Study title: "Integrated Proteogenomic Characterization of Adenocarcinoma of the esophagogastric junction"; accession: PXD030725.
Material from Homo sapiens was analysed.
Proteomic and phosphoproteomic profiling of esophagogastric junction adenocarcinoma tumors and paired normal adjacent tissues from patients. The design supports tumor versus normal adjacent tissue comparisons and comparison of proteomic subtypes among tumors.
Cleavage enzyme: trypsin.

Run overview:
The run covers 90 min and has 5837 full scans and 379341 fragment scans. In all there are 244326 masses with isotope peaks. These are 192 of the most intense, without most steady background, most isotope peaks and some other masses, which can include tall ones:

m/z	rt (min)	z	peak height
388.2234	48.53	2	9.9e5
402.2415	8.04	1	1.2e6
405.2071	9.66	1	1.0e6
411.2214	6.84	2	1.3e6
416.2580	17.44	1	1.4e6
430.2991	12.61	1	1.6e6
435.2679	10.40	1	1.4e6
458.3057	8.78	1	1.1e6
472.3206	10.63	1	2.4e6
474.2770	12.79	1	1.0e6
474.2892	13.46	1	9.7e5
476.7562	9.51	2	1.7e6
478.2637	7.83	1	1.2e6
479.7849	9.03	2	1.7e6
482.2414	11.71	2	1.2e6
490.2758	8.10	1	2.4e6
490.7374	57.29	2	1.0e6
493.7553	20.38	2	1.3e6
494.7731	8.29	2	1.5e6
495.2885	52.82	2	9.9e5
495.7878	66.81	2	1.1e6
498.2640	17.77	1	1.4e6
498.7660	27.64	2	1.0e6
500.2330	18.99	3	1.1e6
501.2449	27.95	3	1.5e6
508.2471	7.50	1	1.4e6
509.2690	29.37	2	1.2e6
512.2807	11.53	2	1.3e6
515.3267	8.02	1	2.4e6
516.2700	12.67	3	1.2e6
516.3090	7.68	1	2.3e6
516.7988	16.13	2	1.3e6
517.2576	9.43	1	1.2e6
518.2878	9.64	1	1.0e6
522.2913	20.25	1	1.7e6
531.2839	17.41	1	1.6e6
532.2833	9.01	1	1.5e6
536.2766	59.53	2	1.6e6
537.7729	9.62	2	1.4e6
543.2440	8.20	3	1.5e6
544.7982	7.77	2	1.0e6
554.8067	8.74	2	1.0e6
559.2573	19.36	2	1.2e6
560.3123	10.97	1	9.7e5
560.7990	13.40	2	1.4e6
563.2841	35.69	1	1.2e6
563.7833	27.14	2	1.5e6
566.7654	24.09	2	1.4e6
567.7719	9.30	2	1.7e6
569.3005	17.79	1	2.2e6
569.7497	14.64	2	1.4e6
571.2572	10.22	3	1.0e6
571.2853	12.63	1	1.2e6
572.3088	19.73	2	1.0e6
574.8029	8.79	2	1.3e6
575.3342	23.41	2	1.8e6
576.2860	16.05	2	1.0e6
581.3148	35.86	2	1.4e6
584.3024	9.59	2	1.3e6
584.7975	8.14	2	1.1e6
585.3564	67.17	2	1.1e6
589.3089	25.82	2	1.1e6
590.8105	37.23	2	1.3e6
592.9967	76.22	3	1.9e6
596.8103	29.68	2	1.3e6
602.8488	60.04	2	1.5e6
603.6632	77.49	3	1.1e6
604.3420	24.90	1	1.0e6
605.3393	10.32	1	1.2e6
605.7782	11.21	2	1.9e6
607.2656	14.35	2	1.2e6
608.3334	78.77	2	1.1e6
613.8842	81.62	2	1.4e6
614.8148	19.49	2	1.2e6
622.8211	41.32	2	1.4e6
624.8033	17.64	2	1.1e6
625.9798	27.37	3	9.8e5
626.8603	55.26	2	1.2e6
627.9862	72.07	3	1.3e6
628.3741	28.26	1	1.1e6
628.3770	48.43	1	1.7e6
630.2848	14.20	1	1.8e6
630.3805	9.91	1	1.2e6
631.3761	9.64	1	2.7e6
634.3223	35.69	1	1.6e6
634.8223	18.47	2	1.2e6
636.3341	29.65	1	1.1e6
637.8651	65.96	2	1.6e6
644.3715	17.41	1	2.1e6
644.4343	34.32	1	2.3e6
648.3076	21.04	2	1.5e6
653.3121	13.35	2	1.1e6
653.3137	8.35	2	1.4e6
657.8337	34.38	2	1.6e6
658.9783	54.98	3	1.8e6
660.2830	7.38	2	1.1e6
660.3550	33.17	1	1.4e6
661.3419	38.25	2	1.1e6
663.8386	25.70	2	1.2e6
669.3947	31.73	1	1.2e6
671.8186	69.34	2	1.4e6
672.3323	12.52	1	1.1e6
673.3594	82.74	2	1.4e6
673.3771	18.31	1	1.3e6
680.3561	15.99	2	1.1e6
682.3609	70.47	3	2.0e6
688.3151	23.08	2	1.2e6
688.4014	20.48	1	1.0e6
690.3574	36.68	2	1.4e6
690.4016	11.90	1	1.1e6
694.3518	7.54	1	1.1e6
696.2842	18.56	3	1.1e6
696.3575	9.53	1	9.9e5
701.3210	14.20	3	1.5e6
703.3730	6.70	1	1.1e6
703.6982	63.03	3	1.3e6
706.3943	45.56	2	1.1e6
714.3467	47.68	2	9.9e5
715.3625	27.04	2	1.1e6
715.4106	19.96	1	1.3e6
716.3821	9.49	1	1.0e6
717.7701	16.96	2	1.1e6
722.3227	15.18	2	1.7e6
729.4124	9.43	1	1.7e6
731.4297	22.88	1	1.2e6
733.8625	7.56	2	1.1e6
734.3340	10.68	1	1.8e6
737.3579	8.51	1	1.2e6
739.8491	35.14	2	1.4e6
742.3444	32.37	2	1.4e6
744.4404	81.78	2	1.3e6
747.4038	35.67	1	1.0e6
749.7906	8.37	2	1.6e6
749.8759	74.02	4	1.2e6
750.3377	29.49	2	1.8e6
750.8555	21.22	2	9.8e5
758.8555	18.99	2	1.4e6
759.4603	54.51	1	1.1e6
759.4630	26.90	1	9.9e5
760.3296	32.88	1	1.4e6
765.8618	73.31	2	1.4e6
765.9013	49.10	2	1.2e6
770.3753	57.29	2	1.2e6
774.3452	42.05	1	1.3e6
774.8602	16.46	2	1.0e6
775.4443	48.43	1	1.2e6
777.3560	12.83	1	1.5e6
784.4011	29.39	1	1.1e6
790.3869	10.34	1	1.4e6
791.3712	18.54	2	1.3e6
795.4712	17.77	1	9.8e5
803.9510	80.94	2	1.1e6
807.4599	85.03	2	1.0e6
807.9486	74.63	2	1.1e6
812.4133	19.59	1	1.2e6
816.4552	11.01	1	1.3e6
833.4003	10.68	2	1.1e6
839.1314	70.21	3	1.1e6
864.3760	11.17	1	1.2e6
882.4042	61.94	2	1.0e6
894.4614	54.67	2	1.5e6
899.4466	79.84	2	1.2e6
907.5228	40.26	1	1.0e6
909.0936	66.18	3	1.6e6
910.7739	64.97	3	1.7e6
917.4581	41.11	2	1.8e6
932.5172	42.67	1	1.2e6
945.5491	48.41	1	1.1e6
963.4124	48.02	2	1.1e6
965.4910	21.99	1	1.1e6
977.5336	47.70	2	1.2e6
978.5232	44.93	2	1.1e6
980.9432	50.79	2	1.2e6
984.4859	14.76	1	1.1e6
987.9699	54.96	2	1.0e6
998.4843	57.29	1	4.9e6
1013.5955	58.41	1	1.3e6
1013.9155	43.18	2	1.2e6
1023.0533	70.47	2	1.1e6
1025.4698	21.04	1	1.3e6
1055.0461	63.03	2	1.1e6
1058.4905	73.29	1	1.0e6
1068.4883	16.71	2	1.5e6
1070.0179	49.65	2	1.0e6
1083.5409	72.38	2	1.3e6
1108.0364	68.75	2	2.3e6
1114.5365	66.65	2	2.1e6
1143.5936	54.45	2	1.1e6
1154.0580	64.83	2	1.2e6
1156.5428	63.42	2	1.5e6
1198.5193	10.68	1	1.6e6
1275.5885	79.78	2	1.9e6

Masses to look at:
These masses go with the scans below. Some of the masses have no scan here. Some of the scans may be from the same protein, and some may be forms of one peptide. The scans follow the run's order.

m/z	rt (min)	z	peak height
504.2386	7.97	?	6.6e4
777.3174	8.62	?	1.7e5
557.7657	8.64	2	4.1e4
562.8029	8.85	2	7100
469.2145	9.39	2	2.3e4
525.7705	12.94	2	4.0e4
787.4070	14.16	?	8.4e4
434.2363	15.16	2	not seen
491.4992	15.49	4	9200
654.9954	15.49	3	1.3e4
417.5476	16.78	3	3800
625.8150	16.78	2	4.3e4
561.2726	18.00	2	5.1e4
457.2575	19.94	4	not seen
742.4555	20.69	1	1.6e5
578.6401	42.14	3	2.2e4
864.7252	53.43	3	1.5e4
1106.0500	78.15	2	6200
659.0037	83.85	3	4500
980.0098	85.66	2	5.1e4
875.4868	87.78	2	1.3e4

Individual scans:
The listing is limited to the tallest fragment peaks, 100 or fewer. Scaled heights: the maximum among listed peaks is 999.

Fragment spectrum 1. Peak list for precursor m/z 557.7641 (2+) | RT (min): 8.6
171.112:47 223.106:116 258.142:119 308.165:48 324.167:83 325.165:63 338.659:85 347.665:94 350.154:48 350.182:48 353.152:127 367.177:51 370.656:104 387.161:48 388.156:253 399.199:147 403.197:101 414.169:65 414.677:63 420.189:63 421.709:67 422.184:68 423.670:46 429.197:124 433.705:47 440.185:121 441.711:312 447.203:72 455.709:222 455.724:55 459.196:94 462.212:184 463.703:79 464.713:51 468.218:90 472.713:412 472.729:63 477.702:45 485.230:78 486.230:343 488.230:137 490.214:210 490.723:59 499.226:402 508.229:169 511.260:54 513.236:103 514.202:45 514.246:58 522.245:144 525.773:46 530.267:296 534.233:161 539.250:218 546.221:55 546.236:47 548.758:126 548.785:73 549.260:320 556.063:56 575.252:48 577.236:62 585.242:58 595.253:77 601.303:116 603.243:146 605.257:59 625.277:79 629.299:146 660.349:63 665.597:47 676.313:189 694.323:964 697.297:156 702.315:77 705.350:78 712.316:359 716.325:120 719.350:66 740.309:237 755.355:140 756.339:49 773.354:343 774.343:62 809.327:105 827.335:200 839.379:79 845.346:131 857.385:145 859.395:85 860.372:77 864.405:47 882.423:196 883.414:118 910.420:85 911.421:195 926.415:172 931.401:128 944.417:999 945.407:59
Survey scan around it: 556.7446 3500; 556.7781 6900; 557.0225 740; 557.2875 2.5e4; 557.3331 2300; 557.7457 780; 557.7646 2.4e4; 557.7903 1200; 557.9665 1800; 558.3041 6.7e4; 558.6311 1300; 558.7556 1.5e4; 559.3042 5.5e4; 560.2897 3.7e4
Ions assigned: y9 944.417 | y7 694.323 | y9^2+ 472.713 | b10^2+ 499.226 | b8 773.354 | y5 486.230 | int. SYH 388.156 | b9^2+ 455.709 | y6-H2O 539.250 | y7-H2O 676.313 | y9-H2O 926.415 | y4 399.199 | b6 629.299 | y8 857.385 | y10^2+ 522.245 | precursor-H2O^2+ 548.758 | y8^2+ 429.197 | b3 258.142 | a6 601.303 | y10-H2O^2+ 513.236 | b4-H2O 403.197 | y7^2+ 347.665 | int. SYHA 459.196 | y5-H2O 468.218 | y7-H2O^2+ 338.659 | b9 910.420 | y3-H2O 324.167 | y9-H2O^2+ 463.703 | y8-H2O 839.379 | y8-H2O^2+ 420.189 | b2 171.112
ID: AVSYHASGHSV
Probability: 99%

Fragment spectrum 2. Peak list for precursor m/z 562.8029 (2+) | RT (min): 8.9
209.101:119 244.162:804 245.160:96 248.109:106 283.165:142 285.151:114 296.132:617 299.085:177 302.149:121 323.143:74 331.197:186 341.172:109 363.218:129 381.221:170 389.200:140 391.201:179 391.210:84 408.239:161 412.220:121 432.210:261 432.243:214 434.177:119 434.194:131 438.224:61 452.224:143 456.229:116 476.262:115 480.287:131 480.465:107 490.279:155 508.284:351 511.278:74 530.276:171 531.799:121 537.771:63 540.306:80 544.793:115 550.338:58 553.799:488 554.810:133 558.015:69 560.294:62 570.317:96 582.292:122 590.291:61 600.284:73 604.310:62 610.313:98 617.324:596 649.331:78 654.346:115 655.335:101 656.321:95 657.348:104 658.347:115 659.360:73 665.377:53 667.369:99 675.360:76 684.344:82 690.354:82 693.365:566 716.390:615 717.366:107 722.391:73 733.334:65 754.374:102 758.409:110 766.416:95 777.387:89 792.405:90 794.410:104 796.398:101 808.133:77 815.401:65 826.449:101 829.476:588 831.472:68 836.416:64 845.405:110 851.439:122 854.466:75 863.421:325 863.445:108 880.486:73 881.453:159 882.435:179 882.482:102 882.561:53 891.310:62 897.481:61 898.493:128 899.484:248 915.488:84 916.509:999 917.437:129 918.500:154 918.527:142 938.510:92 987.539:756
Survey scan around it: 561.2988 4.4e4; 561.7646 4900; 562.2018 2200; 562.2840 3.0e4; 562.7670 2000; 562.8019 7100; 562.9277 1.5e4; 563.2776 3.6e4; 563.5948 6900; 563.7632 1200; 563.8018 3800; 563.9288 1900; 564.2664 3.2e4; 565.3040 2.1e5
Ions assigned: y9 916.509 | y2 244.162 | y10 987.539 | b3 296.132 | y7 716.390 | y6 617.324 | y8 829.476 | b7 693.365 | precursor-H2O^2+ 553.799 | b5 508.284 | y9-NH3 899.484 | y4 432.243 | y3 331.197 | b9 881.453 | b5-H2O 490.279 | b8-NH3^2+ 389.200 | a5 480.287 | y9-H2O 898.493 | b2 209.101 | b9-H2O 863.445 | b8 794.410 | a8 766.416 | b8-NH3 777.387 | b4-H2O 391.210 | b7-H2O 675.360 | y6-NH3 600.284 | y5 560.294
ID: HASLVGQTSPK
Probability: 99%

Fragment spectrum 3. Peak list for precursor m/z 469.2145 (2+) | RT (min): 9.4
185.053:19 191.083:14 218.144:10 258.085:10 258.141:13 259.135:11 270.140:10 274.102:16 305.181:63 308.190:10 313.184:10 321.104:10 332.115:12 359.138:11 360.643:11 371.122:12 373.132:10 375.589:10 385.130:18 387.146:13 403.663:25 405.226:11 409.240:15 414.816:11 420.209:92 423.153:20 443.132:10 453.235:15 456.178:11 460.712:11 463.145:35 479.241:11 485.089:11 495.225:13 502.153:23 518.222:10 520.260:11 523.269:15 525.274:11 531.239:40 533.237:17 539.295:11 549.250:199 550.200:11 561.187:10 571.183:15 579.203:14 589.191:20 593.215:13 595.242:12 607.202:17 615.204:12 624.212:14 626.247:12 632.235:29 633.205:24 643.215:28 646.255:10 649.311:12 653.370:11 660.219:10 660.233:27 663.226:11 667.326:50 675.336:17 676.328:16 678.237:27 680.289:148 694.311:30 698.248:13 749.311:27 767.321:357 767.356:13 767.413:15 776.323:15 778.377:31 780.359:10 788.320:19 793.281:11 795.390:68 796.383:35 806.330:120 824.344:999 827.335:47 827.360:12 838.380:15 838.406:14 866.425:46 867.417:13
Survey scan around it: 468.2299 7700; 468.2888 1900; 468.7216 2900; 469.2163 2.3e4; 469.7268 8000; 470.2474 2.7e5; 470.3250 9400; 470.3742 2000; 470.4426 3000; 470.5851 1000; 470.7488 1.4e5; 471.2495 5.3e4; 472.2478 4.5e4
Ions assigned: y8 824.344 | y7 767.321 | y5 549.250 | y6 680.289 | y8-H2O 806.330 | y4 420.209 | y3 305.181 | y5-H2O 531.239 | int. SMED 463.145 | y7-H2O 749.311 | int. DSA 274.102 | b3 258.141 | b5 518.222
ID: IGSMEDSAK
Probability: 99%
Likely interfering peptide: AAQEEYVK (2+), giving y3 409.240 | y5 667.326 | y6 795.390 | y7 866.425

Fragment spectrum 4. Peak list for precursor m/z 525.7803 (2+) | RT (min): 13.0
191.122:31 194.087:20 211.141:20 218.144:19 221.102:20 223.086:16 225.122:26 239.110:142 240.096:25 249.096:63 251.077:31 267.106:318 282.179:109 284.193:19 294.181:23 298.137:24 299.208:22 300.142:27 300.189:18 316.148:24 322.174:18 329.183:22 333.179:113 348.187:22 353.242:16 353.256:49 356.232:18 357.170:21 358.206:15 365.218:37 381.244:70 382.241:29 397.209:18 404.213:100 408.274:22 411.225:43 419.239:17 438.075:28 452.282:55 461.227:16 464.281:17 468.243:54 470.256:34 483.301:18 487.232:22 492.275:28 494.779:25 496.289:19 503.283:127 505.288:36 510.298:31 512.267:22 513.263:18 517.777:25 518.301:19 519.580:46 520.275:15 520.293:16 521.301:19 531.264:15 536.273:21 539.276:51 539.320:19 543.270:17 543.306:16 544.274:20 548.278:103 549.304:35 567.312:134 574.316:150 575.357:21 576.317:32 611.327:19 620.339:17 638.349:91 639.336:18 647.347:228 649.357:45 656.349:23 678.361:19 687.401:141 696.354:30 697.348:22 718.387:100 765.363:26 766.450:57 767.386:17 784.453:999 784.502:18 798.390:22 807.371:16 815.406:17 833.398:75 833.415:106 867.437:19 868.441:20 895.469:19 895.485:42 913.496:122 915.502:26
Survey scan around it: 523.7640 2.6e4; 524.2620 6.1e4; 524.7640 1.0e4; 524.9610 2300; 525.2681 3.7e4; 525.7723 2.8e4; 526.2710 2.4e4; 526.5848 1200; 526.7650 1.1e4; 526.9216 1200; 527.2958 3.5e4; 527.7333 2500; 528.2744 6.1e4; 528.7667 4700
Ions assigned: y8 784.453 | b2 267.106 | b6 647.347 | y6 574.316 | a2 239.110 | y7 687.401 | int. PLAVAD 567.312 | y5 503.283 | y9 913.496 | y3 333.179 | int. PLA 282.179 | b8 833.415 | b5 548.278 | y4 404.213 | b7 718.387 | b2-H2O 249.096 | y8-H2O 766.450 | int. PLAVA 452.282 | int. EPLA 411.225 | y9-H2O 895.485 | y3-NH3 316.148 | b8-H2O 815.406
ID: HEPLAVADAK
Probability: 99%

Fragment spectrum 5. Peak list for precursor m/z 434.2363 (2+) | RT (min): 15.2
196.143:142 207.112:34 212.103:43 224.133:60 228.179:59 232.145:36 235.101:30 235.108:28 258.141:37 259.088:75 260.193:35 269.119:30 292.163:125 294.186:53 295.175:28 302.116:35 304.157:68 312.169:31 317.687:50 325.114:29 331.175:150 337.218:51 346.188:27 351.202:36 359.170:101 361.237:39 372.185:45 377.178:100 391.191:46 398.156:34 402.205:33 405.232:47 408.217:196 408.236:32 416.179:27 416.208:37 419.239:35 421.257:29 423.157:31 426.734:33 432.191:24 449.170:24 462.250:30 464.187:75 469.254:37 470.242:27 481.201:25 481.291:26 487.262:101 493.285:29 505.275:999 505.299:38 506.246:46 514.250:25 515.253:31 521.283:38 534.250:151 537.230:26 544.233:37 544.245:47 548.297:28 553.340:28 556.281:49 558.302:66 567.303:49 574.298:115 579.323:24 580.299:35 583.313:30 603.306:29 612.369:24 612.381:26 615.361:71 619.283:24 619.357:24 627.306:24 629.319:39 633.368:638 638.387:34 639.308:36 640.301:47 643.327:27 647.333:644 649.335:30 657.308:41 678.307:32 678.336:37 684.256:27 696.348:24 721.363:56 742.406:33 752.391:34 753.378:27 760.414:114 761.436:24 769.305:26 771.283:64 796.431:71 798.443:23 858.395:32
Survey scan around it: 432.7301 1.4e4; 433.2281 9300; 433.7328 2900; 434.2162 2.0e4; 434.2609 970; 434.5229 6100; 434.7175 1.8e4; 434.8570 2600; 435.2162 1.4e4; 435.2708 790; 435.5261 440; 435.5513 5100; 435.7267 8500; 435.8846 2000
Ions assigned: y5 505.275 | y6 633.368 | y4 408.217 | b6 574.298 | int. PGGF 359.170 | y7 796.431 | b7 721.363 | y2 294.186 | b6-H2O 556.281 | y4-NH3 391.191 | int. PGG 212.103 | y3 351.202 | a2 207.112 | b2 235.108
ID: AYKPGGFK
Probability: 99%

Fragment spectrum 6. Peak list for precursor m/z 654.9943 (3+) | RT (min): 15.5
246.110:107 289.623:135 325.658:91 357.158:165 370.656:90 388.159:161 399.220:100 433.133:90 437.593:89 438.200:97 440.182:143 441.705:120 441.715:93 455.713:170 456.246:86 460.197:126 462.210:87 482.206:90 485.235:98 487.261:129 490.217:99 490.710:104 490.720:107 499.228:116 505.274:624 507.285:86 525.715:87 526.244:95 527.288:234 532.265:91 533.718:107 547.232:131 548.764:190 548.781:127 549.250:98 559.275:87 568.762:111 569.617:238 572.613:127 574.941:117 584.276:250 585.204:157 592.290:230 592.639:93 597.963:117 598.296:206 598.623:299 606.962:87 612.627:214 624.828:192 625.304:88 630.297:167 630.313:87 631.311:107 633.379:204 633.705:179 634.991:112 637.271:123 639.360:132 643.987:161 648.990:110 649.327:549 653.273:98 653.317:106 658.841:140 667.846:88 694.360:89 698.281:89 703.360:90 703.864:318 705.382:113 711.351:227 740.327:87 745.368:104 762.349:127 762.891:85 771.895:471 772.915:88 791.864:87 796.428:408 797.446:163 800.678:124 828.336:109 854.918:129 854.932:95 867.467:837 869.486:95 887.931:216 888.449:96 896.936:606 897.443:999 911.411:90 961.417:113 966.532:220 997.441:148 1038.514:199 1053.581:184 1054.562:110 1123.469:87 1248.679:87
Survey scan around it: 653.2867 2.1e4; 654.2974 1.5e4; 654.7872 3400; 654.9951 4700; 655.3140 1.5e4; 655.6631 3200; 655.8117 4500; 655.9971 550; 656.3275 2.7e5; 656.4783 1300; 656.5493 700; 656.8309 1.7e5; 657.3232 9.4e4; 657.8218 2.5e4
Against scan 1, this peptide measures about 848.45 Da heavier. The peaks in common include that scan's b9^2+ and b10^2+. Moved by the same mass, divided by the ion's charge: that scan's y7^2+ to 771.895 (y15^2+ here), y9^2+ to 896.936 (y17^2+ here).
Ions assigned: y17^2+ M+1 897.443 | y8 867.467 | y5 505.274 | y17^2+ 896.936 | precursor-NH3^3+ 649.327 | y15^2+ 771.895 | y7 796.428 | b12^2+ 584.276 | y10^2+ 527.288 | y9 966.532 | y17-H2O^2+ 887.931 | y17^3+ 598.296 | y6 633.379 | b11^2+ 548.764 | y10 1053.581 | b9^2+ 455.713 | int. SYH 388.159 | b10 997.441 | y13-H2O^2+ 658.841 | b10^2+ 499.228 | precursor-H2O^3+ 648.990 | b10-H2O^2+ M+1 490.720 | b10-H2O^2+ 490.217 | y14^2+ 703.360 | y14-H2O^2+ 694.360 | y13^2+ 667.846 | y15-H2O^2+ 762.891
ID: AVSYHASGHSVAYKPGGFK
Probability: 99%

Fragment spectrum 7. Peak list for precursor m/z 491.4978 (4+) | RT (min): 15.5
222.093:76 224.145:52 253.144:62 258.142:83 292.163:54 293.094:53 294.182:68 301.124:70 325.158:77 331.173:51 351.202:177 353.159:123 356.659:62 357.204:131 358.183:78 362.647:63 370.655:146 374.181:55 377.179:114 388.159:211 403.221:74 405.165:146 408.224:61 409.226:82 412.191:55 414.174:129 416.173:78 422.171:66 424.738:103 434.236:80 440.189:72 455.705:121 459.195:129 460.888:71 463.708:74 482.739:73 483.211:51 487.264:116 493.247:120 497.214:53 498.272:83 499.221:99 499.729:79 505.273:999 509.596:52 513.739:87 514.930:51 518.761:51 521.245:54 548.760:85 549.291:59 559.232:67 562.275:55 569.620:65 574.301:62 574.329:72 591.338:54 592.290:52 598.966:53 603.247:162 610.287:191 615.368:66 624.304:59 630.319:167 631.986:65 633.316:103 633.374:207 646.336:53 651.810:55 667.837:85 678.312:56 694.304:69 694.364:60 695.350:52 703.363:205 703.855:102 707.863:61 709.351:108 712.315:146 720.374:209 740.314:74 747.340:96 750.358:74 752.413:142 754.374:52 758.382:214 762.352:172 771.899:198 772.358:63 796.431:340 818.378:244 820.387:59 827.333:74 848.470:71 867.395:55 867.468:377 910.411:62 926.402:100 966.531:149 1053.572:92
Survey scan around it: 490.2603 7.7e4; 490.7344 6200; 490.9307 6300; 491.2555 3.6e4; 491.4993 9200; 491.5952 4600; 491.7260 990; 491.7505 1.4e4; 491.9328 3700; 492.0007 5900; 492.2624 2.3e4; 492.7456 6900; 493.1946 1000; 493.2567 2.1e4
The same neutral mass as scan 6, in a different charge state and at about the same time. The peaks in common include that scan's y6, y7, y8, y9, y10, y13^2+, y14^2+ and y15^2+.
Ions assigned: y5 505.273 | y8 867.468 | y7 796.431 | int. SYH 388.159 | y6 633.374 | y14^2+ 703.363 | y15^2+ 771.899 | y3 351.202 | y9 966.531 | int. SYHA 459.195 | b9^2+ 455.705 | b10^2+ 499.221 | y10 1053.572 | b11^2+ 548.760 | y13^2+ 667.837 | b3 258.142 | y8^2+ 434.236 | y2 294.182 | y5^2+ 253.144 | b9 910.411 | y4 408.224 | y14-H2O^2+ 694.364 | y15^3+ 514.930
ID: AVSYHASGHSVAYKPGGFK
Probability: 99%

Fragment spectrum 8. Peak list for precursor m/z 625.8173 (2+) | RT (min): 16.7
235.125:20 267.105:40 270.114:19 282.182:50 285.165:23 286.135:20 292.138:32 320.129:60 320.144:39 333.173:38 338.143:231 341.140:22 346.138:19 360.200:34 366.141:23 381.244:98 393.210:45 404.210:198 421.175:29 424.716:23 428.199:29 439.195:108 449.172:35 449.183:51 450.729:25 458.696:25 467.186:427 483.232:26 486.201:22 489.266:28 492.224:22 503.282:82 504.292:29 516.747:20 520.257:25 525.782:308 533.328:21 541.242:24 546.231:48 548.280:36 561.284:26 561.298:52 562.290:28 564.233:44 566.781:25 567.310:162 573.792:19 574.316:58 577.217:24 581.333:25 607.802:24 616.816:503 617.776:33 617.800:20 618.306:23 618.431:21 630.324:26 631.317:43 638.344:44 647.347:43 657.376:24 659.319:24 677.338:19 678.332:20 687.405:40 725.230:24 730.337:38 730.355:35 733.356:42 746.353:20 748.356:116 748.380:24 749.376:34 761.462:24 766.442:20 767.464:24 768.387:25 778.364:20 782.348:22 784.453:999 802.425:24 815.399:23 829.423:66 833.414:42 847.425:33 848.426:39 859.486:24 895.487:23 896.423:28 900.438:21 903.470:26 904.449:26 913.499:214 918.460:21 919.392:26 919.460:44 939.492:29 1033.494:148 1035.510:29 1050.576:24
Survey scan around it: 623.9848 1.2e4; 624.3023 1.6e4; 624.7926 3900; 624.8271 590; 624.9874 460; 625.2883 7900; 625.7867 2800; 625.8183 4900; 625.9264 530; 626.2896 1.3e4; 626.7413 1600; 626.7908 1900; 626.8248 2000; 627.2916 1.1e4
Compared with scan 4, the neutral mass is about 200.07 Da heavier. Shared peaks include scan 4's y3, y4, y5, y6, y7, y8 and y9. Shifted by that mass: that scan's b2 to 467.186 (b4 here), b5 to 748.356 (b7 here), b6 to 847.425 (b8 here), b7 to 918.460 (b9 here), b8 to 1033.494 (b10 here).
Ions assigned: y8 784.453 | precursor-H2O^2+ 616.816 | b4 467.186 | y10^2+ 525.782 | b3 338.143 | y9 913.499 | y4 404.210 | int. PLAVAD 567.310 | b10 1033.494 | b7 748.356 | a4 439.195 | y5 503.282 | b8-H2O 829.423 | y6 574.316 | y11^2+ 561.298 | b4-H2O 449.183 | int. PLA 282.182 | b5-H2O 546.231 | b5 564.233 | int. HE 267.105 | y7 687.405 | y3 333.173 | b7-H2O 730.355 | b8 847.425 | b9-H2O^2+ 450.729 | y10 1050.576 | b6-H2O 659.319 | y9-H2O 895.487 | b9 918.460 | y8-H2O 766.442 | b6 677.338
ID: EAHEPLAVADAK
Probability: 99%

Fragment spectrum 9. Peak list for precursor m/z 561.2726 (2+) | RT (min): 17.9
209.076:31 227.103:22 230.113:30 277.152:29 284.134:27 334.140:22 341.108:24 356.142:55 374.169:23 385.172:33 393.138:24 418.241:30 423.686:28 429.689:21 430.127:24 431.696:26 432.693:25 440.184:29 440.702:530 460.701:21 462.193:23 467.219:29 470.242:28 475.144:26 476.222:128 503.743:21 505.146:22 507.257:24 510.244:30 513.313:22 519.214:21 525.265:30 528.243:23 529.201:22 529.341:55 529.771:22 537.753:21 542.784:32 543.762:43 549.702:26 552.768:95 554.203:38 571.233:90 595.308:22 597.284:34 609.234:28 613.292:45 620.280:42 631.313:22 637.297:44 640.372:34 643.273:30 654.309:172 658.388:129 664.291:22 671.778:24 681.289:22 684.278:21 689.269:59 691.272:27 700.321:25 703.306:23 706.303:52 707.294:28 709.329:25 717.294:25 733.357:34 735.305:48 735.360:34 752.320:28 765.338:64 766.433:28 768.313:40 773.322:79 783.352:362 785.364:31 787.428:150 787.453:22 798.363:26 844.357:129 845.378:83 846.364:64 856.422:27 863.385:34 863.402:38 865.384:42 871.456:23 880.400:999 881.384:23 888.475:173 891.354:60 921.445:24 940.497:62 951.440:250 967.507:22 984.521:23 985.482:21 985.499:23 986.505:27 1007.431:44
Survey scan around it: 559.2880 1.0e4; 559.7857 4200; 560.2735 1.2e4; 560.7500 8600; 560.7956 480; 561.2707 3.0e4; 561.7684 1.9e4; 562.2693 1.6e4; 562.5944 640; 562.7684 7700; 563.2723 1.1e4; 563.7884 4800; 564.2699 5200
Ions assigned: y7 880.400 | y7^2+ 440.702 | y6 783.352 | y8 951.440 | y5 654.309 | y8^2+ 476.222 | precursor-NH3^2+ 552.768 | int. PEETN 571.233 | y6-H2O 765.338 | int. PEE 356.142 | y7-NH3 863.385 | b6 597.284 | y4 525.265 | y8-H2O^2+ 467.219 | y7-H2O^2+ 431.696 | y4-H2O 507.257 | int. PE 227.103
ID: GLAPEETNYK
Probability: 99%
Likely interfering peptide: M(ox)STEEIIQR (2+), giving y4 529.341 | y5 658.388 | y6 787.428 | y7 888.475

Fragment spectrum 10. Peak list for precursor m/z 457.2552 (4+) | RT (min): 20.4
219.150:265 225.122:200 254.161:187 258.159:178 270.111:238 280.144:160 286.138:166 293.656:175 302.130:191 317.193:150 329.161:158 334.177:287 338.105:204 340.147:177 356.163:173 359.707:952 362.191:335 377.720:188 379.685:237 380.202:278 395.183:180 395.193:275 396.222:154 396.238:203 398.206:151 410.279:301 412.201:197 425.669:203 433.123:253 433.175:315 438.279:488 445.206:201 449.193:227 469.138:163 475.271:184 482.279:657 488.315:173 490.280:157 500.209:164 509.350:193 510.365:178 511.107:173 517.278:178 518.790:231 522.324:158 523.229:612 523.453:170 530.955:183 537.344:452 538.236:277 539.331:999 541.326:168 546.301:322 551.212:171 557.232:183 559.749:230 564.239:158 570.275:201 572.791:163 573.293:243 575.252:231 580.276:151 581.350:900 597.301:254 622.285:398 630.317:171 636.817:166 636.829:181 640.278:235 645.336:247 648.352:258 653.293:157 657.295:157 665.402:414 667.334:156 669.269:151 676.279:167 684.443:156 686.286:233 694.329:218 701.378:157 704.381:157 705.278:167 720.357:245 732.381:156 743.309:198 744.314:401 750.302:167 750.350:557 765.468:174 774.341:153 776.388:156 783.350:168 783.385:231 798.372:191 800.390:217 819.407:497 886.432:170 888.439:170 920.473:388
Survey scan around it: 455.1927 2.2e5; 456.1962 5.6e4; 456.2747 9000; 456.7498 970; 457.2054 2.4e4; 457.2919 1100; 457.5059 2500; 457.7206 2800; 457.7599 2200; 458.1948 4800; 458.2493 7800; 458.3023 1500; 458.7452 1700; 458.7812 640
Ions assigned: y6^2+ 359.707 | y5 581.350 | y4 482.279 | b4 438.279 | b5 537.344 | b6 665.402 | y8 920.473 | y11^2+ 645.336 | a5 509.350 | y11-NH3^2+ 636.829 | y9^2+ 517.278 | y10-NH3^2+ 572.791 | y6-NH3 701.378 | int. PAVQ 396.222
ID: LRPAVQQLDSHVHAVR
Probability: 99%

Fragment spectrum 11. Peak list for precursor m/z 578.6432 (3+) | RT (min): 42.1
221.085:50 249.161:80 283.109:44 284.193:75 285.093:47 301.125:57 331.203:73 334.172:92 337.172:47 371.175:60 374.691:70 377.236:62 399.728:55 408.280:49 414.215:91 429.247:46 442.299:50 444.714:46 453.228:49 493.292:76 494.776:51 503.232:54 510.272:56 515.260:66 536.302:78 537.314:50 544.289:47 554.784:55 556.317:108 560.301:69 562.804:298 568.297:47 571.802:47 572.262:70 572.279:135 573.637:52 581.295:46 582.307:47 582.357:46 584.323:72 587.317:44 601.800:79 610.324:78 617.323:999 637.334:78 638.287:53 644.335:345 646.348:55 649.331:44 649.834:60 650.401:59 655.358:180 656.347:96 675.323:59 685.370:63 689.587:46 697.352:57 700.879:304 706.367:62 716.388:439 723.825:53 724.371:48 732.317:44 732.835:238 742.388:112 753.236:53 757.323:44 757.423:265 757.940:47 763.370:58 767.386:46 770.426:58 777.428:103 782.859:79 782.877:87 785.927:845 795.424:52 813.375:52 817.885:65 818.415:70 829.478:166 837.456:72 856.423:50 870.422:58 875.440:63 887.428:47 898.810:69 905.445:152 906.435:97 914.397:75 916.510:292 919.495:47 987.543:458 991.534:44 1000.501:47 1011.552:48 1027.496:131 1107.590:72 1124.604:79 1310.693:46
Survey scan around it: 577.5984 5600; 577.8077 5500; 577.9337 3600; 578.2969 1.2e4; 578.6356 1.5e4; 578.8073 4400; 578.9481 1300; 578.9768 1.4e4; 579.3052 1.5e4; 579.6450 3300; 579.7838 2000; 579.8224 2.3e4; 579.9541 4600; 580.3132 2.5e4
Compared with scan 2, this peptide measures about 609.32 Da heavier. Recurring here: scan 2's y3, y5, y6, y7, y8, y9 and y10. Shifted by that mass: that scan's b2 to 818.415 (b7 here), b3 to 905.445 (b8 here).
Ions assigned: y6 617.323 | y15^2+ 785.927 | y10 987.543 | y7 716.388 | y12^2+ 644.335 | y13^2+ 700.879 | y11^2+ 562.804 | y9 916.510 | y14^2+ 757.423 | y8 829.478 | b8 905.445 | y15-NH3^2+ 777.428 | b3 334.172 | int. IYH 414.215 | y11 1124.604 | b5 610.324 | y3 331.203 | y11-NH3 1107.590 | b7 818.415 | y5 560.301 | b8^2+ 453.228 | b8-H2O 887.428 | b4-H2O 429.247
ID: YGLIYHASLVGQTSPK
Probability: 99%

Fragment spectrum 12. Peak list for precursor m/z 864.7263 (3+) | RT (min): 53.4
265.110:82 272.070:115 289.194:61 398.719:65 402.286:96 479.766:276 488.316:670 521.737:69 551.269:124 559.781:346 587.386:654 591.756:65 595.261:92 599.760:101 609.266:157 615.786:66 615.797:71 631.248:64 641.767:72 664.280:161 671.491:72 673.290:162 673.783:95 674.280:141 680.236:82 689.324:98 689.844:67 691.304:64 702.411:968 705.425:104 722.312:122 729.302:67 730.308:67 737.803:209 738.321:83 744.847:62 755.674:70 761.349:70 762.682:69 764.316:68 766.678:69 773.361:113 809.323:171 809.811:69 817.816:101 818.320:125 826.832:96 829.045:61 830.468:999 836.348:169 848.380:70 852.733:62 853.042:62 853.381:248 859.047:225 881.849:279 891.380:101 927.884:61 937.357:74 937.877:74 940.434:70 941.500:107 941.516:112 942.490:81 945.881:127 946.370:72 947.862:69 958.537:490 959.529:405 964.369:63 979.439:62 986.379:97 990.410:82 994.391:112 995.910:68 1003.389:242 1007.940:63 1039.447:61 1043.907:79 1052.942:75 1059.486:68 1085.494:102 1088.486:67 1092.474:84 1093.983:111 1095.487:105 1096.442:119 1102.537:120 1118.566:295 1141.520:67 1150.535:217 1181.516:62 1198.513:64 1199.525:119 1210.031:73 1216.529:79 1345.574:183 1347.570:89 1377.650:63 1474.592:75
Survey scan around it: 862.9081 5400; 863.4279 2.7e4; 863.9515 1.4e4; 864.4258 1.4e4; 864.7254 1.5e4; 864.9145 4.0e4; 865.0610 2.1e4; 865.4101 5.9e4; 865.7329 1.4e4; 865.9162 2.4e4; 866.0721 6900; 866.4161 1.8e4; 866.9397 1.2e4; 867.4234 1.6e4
Ions assigned: y7 830.468 | y6 702.411 | y4 488.316 | y5 587.386 | y8 958.537 | y9^2+ 559.781 | y9 1118.566 | b13^2+ 881.849 | y8^2+ 479.766 | b15^2+ 1003.389 | precursor-NH3^3+ 859.047 | y18^2+ 1150.535 | b11^2+ 737.803 | b10 1345.574 | b12-NH3^2+ 809.323 | b10^2+ 673.290 | b10-H2O^2+ 664.280 | b14^2+ 945.881 | b12^2+ M+1 818.320 | y9-NH3^2+ 551.269 | b17^2+ 1096.442 | b15-H2O^2+ 994.391 | y17^2+ 1093.983 | y8-NH3 941.500 | y17-NH3^2+ 1085.494 | b9-H2O^2+ 599.760 | b12^2+ 817.816 | b16-H2O^2+ 1043.907 | b9 1216.529 | b16^2+ 1052.942 | b11 1474.592 | b14-NH3^2+ 937.357 | y10-NH3^2+ 615.797 | b7-H2O 940.434 | y18-H2O^2+ 1141.520 | b11-NH3^2+ 729.302 | b9-H2O 1198.513 | y12-NH3^2+ 744.847 | y15^2+ 979.439
ID: EYLQTHWEEEEC(cam)QQDVSLLR
Probability: 99%

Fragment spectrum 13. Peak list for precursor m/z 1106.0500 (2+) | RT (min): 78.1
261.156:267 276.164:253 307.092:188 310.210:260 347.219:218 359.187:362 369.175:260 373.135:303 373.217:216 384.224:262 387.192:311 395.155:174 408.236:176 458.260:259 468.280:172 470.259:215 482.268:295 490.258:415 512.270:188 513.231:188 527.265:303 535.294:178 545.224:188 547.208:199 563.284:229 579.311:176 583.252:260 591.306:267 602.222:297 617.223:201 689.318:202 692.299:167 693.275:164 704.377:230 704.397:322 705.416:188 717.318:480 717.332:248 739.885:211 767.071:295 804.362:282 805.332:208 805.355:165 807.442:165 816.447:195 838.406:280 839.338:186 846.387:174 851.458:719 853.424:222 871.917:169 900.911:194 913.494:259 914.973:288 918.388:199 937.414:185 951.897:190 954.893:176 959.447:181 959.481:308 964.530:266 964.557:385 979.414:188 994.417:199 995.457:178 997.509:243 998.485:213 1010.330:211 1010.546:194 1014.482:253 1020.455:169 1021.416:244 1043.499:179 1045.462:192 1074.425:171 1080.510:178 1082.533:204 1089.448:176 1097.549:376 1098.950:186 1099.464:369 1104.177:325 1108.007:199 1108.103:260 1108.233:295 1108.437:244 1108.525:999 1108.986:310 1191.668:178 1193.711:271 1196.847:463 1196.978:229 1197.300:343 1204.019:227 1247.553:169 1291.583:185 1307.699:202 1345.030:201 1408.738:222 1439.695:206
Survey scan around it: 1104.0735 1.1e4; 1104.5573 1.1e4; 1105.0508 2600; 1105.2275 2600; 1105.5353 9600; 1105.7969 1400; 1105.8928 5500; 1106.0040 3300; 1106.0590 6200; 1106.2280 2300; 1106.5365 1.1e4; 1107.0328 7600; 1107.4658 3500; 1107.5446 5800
Ions assigned: y7 851.458 | b7 717.318 | y4 490.258 | y8 964.557 | precursor-NH3^2+ 1097.549 | y6 704.397 | b4 387.192 | b5-H2O 482.268 | b8 804.362 | y5 591.306 | b4-H2O 369.175 | y2 276.164 | y12^2+ 704.377 | y10 1191.668 | b12 1247.553
ID: IADSIGC(cam)STN(deam)NILFLTDVTR
Probability: 85%
Alternative assignments: IADSIGC(cam)STNNILFLTDVTR selected as M+1 (10%)
A deamidated peptide is hard to tell from a heavier isotope of the unmodified one.

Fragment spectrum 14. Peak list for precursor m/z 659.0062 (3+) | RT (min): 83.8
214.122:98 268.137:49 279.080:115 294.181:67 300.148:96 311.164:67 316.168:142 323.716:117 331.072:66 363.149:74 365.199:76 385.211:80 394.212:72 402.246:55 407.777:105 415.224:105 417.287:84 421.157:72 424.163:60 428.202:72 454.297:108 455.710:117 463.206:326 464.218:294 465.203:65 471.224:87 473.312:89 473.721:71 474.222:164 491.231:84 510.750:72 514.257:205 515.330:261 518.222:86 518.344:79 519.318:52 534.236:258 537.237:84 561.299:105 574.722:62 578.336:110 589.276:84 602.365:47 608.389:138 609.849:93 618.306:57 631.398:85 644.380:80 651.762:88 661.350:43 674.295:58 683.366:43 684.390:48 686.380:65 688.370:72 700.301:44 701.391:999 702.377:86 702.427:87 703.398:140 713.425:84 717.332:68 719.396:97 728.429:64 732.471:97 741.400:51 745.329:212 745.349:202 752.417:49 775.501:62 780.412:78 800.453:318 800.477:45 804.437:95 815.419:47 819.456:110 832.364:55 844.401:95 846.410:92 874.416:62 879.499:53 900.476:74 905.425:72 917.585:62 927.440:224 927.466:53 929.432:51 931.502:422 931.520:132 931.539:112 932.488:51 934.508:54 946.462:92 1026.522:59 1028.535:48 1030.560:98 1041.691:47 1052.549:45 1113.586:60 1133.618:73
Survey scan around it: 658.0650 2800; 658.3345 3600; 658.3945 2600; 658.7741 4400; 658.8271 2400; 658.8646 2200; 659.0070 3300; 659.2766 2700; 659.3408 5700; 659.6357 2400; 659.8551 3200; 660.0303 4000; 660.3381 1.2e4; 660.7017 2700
Ions assigned: y7 701.391 | y9 931.502 | b4 463.206 | y8 800.453 | y5 515.330 | b5 534.236 | b9-H2O 927.440 | b7 745.329 | b2 279.080 | y10 1030.560 | y16-H2O^2+ 804.437 | b8 844.401 | y6 644.380 | b10-H2O 1026.522 | y4 402.246
ID: MM(ox)AIAPNVTVMVGELVGAR
Probability: 55%
Alternative assignments: M(ox)MAIAPNVTVMVGELVGAR (40%)
Positional isomers that this scan does not fully resolve.

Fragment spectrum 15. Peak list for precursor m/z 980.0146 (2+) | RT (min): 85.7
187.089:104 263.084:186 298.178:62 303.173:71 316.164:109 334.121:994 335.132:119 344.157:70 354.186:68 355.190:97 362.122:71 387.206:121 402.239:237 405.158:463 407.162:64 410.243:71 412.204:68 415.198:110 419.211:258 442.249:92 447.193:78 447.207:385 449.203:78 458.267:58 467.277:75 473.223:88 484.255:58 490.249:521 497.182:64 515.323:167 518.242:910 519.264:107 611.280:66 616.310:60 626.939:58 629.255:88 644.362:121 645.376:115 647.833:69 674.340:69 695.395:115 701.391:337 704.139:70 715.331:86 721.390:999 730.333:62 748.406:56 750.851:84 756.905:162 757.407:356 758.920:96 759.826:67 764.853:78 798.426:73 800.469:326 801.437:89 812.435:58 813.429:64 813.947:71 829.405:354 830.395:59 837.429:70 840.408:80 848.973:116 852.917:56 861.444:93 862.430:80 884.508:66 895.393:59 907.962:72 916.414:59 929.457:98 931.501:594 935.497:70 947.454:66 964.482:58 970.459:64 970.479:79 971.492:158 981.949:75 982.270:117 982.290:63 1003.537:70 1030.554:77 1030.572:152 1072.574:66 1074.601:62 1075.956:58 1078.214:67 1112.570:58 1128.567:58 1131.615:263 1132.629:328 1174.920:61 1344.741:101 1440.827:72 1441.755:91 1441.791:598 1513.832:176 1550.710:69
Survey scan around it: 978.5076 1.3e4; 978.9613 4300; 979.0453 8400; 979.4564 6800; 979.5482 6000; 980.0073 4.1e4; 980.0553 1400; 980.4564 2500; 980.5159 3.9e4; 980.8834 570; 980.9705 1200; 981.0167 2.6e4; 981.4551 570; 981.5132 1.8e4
Ions assigned: y14^2+ 721.390 | b3 334.121 | b5 518.242 | y14 1441.791 | y9 931.501 | a5 490.249 | b4 447.207 | y7 701.391 | y11 M+1 1132.629 | y8 800.469 | y11 1131.615 | a4 419.211 | y4 402.239 | b2 263.084 | y5 515.323 | y15^2+ 756.905 | precursor-NH3^2+ 971.492 | y10 1030.572 | y6 644.362 | int. MAIA 387.206 | y17^2+ 848.973 | y13 1344.741 | b9 929.457 | y3 303.173 | y15-NH3^2+ 748.406
ID: MMAIAPNVTVMVGELVGAR
Probability: 99%

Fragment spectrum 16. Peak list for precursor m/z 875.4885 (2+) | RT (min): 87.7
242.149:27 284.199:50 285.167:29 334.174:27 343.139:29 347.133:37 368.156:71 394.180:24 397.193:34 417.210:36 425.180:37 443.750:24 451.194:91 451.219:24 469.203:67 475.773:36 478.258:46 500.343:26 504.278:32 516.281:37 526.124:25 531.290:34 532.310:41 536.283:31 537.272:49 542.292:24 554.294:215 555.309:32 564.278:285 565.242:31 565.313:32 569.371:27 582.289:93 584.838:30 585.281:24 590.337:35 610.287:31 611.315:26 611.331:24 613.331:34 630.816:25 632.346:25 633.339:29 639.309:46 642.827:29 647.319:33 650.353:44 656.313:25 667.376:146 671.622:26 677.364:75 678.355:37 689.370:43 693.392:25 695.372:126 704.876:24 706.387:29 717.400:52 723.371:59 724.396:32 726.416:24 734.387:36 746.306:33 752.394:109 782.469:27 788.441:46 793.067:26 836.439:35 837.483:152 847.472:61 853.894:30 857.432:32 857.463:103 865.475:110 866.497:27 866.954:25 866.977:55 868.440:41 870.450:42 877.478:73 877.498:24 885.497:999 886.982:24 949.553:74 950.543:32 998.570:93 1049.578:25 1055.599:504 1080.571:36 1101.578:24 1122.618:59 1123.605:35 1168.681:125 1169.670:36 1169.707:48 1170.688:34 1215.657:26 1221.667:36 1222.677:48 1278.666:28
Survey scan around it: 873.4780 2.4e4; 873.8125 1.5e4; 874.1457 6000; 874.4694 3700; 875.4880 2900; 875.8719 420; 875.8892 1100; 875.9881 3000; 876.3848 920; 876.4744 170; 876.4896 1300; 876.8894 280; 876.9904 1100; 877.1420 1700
Ions assigned: y8 885.497 | y10 1055.599 | b5-H2O 564.278 | a5 554.294 | a8 837.483 | a6 667.376 | b6 695.372 | y11 1168.681 | b8 865.475 | b7 752.394 | b5 582.289 | y9 998.570 | b4-H2O 451.194 | b6-H2O 677.364 | b3 368.156 | b4 469.203 | b8-H2O 847.472 | precursor-NH3^2+ 866.977 | y6 717.400 | y7 788.441 | b7-H2O 734.387 | a7 724.396 | y11^2+ 584.838 | int. LQ 242.149
ID: GYFTLLGLPAMLQAVR
Probability: 99%

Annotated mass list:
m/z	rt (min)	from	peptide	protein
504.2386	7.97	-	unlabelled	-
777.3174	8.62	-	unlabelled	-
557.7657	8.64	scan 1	AVSYHASGHSV	CLDN18
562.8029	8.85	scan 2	HASLVGQTSPK	NOP58
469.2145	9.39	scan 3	IGSMEDSAK	CLDN18
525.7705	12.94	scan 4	HEPLAVADAK	NOP58
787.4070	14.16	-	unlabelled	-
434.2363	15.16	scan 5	AYKPGGFK	CLDN18
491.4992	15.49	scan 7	AVSYHASGHSVAYKPGGFK	CLDN18
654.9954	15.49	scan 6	AVSYHASGHSVAYKPGGFK	CLDN18
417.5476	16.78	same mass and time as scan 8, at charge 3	EAHEPLAVADAK	NOP58
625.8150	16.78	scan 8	EAHEPLAVADAK	NOP58
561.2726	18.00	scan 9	GLAPEETNYK	CLDN18
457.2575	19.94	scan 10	LRPAVQQLDSHVHAVR	SNAPIN
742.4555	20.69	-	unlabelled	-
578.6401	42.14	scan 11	YGLIYHASLVGQTSPK	NOP58
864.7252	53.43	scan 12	EYLQTHWEEEEC(cam)QQDVSLLR	ENOPH1
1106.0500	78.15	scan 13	IADSIGC(cam)STN(deam)NILFLTDVTR	ENOPH1
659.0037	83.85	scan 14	MM(ox)AIAPNVTVMVGELVGAR (site uncertain)	NOP58
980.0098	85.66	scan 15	MMAIAPNVTVMVGELVGAR	NOP58
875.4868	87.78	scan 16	GYFTLLGLPAMLQAVR	a variant or close relative of CLDN18

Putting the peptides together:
- Scans 1, 3, 5, 6, 7, 9 and 16: 6 peptides of Claudin-18 (CLDN18, P56856) or of its close relatives.
- Scans 2, 4, 8, 11, 14 and 15: 5 peptides of Nucleolar protein 58 (NOP58, Q9Y2X3). These scans cover residues 82-93, 279-297 and 338-353 of its 529 residues.
- Scans 12 and 13: 2 peptides of Enolase-phosphatase E1 (ENOPH1, Q9UHY7). These scans cover residues 41-60 and 196-215 of its 261 residues.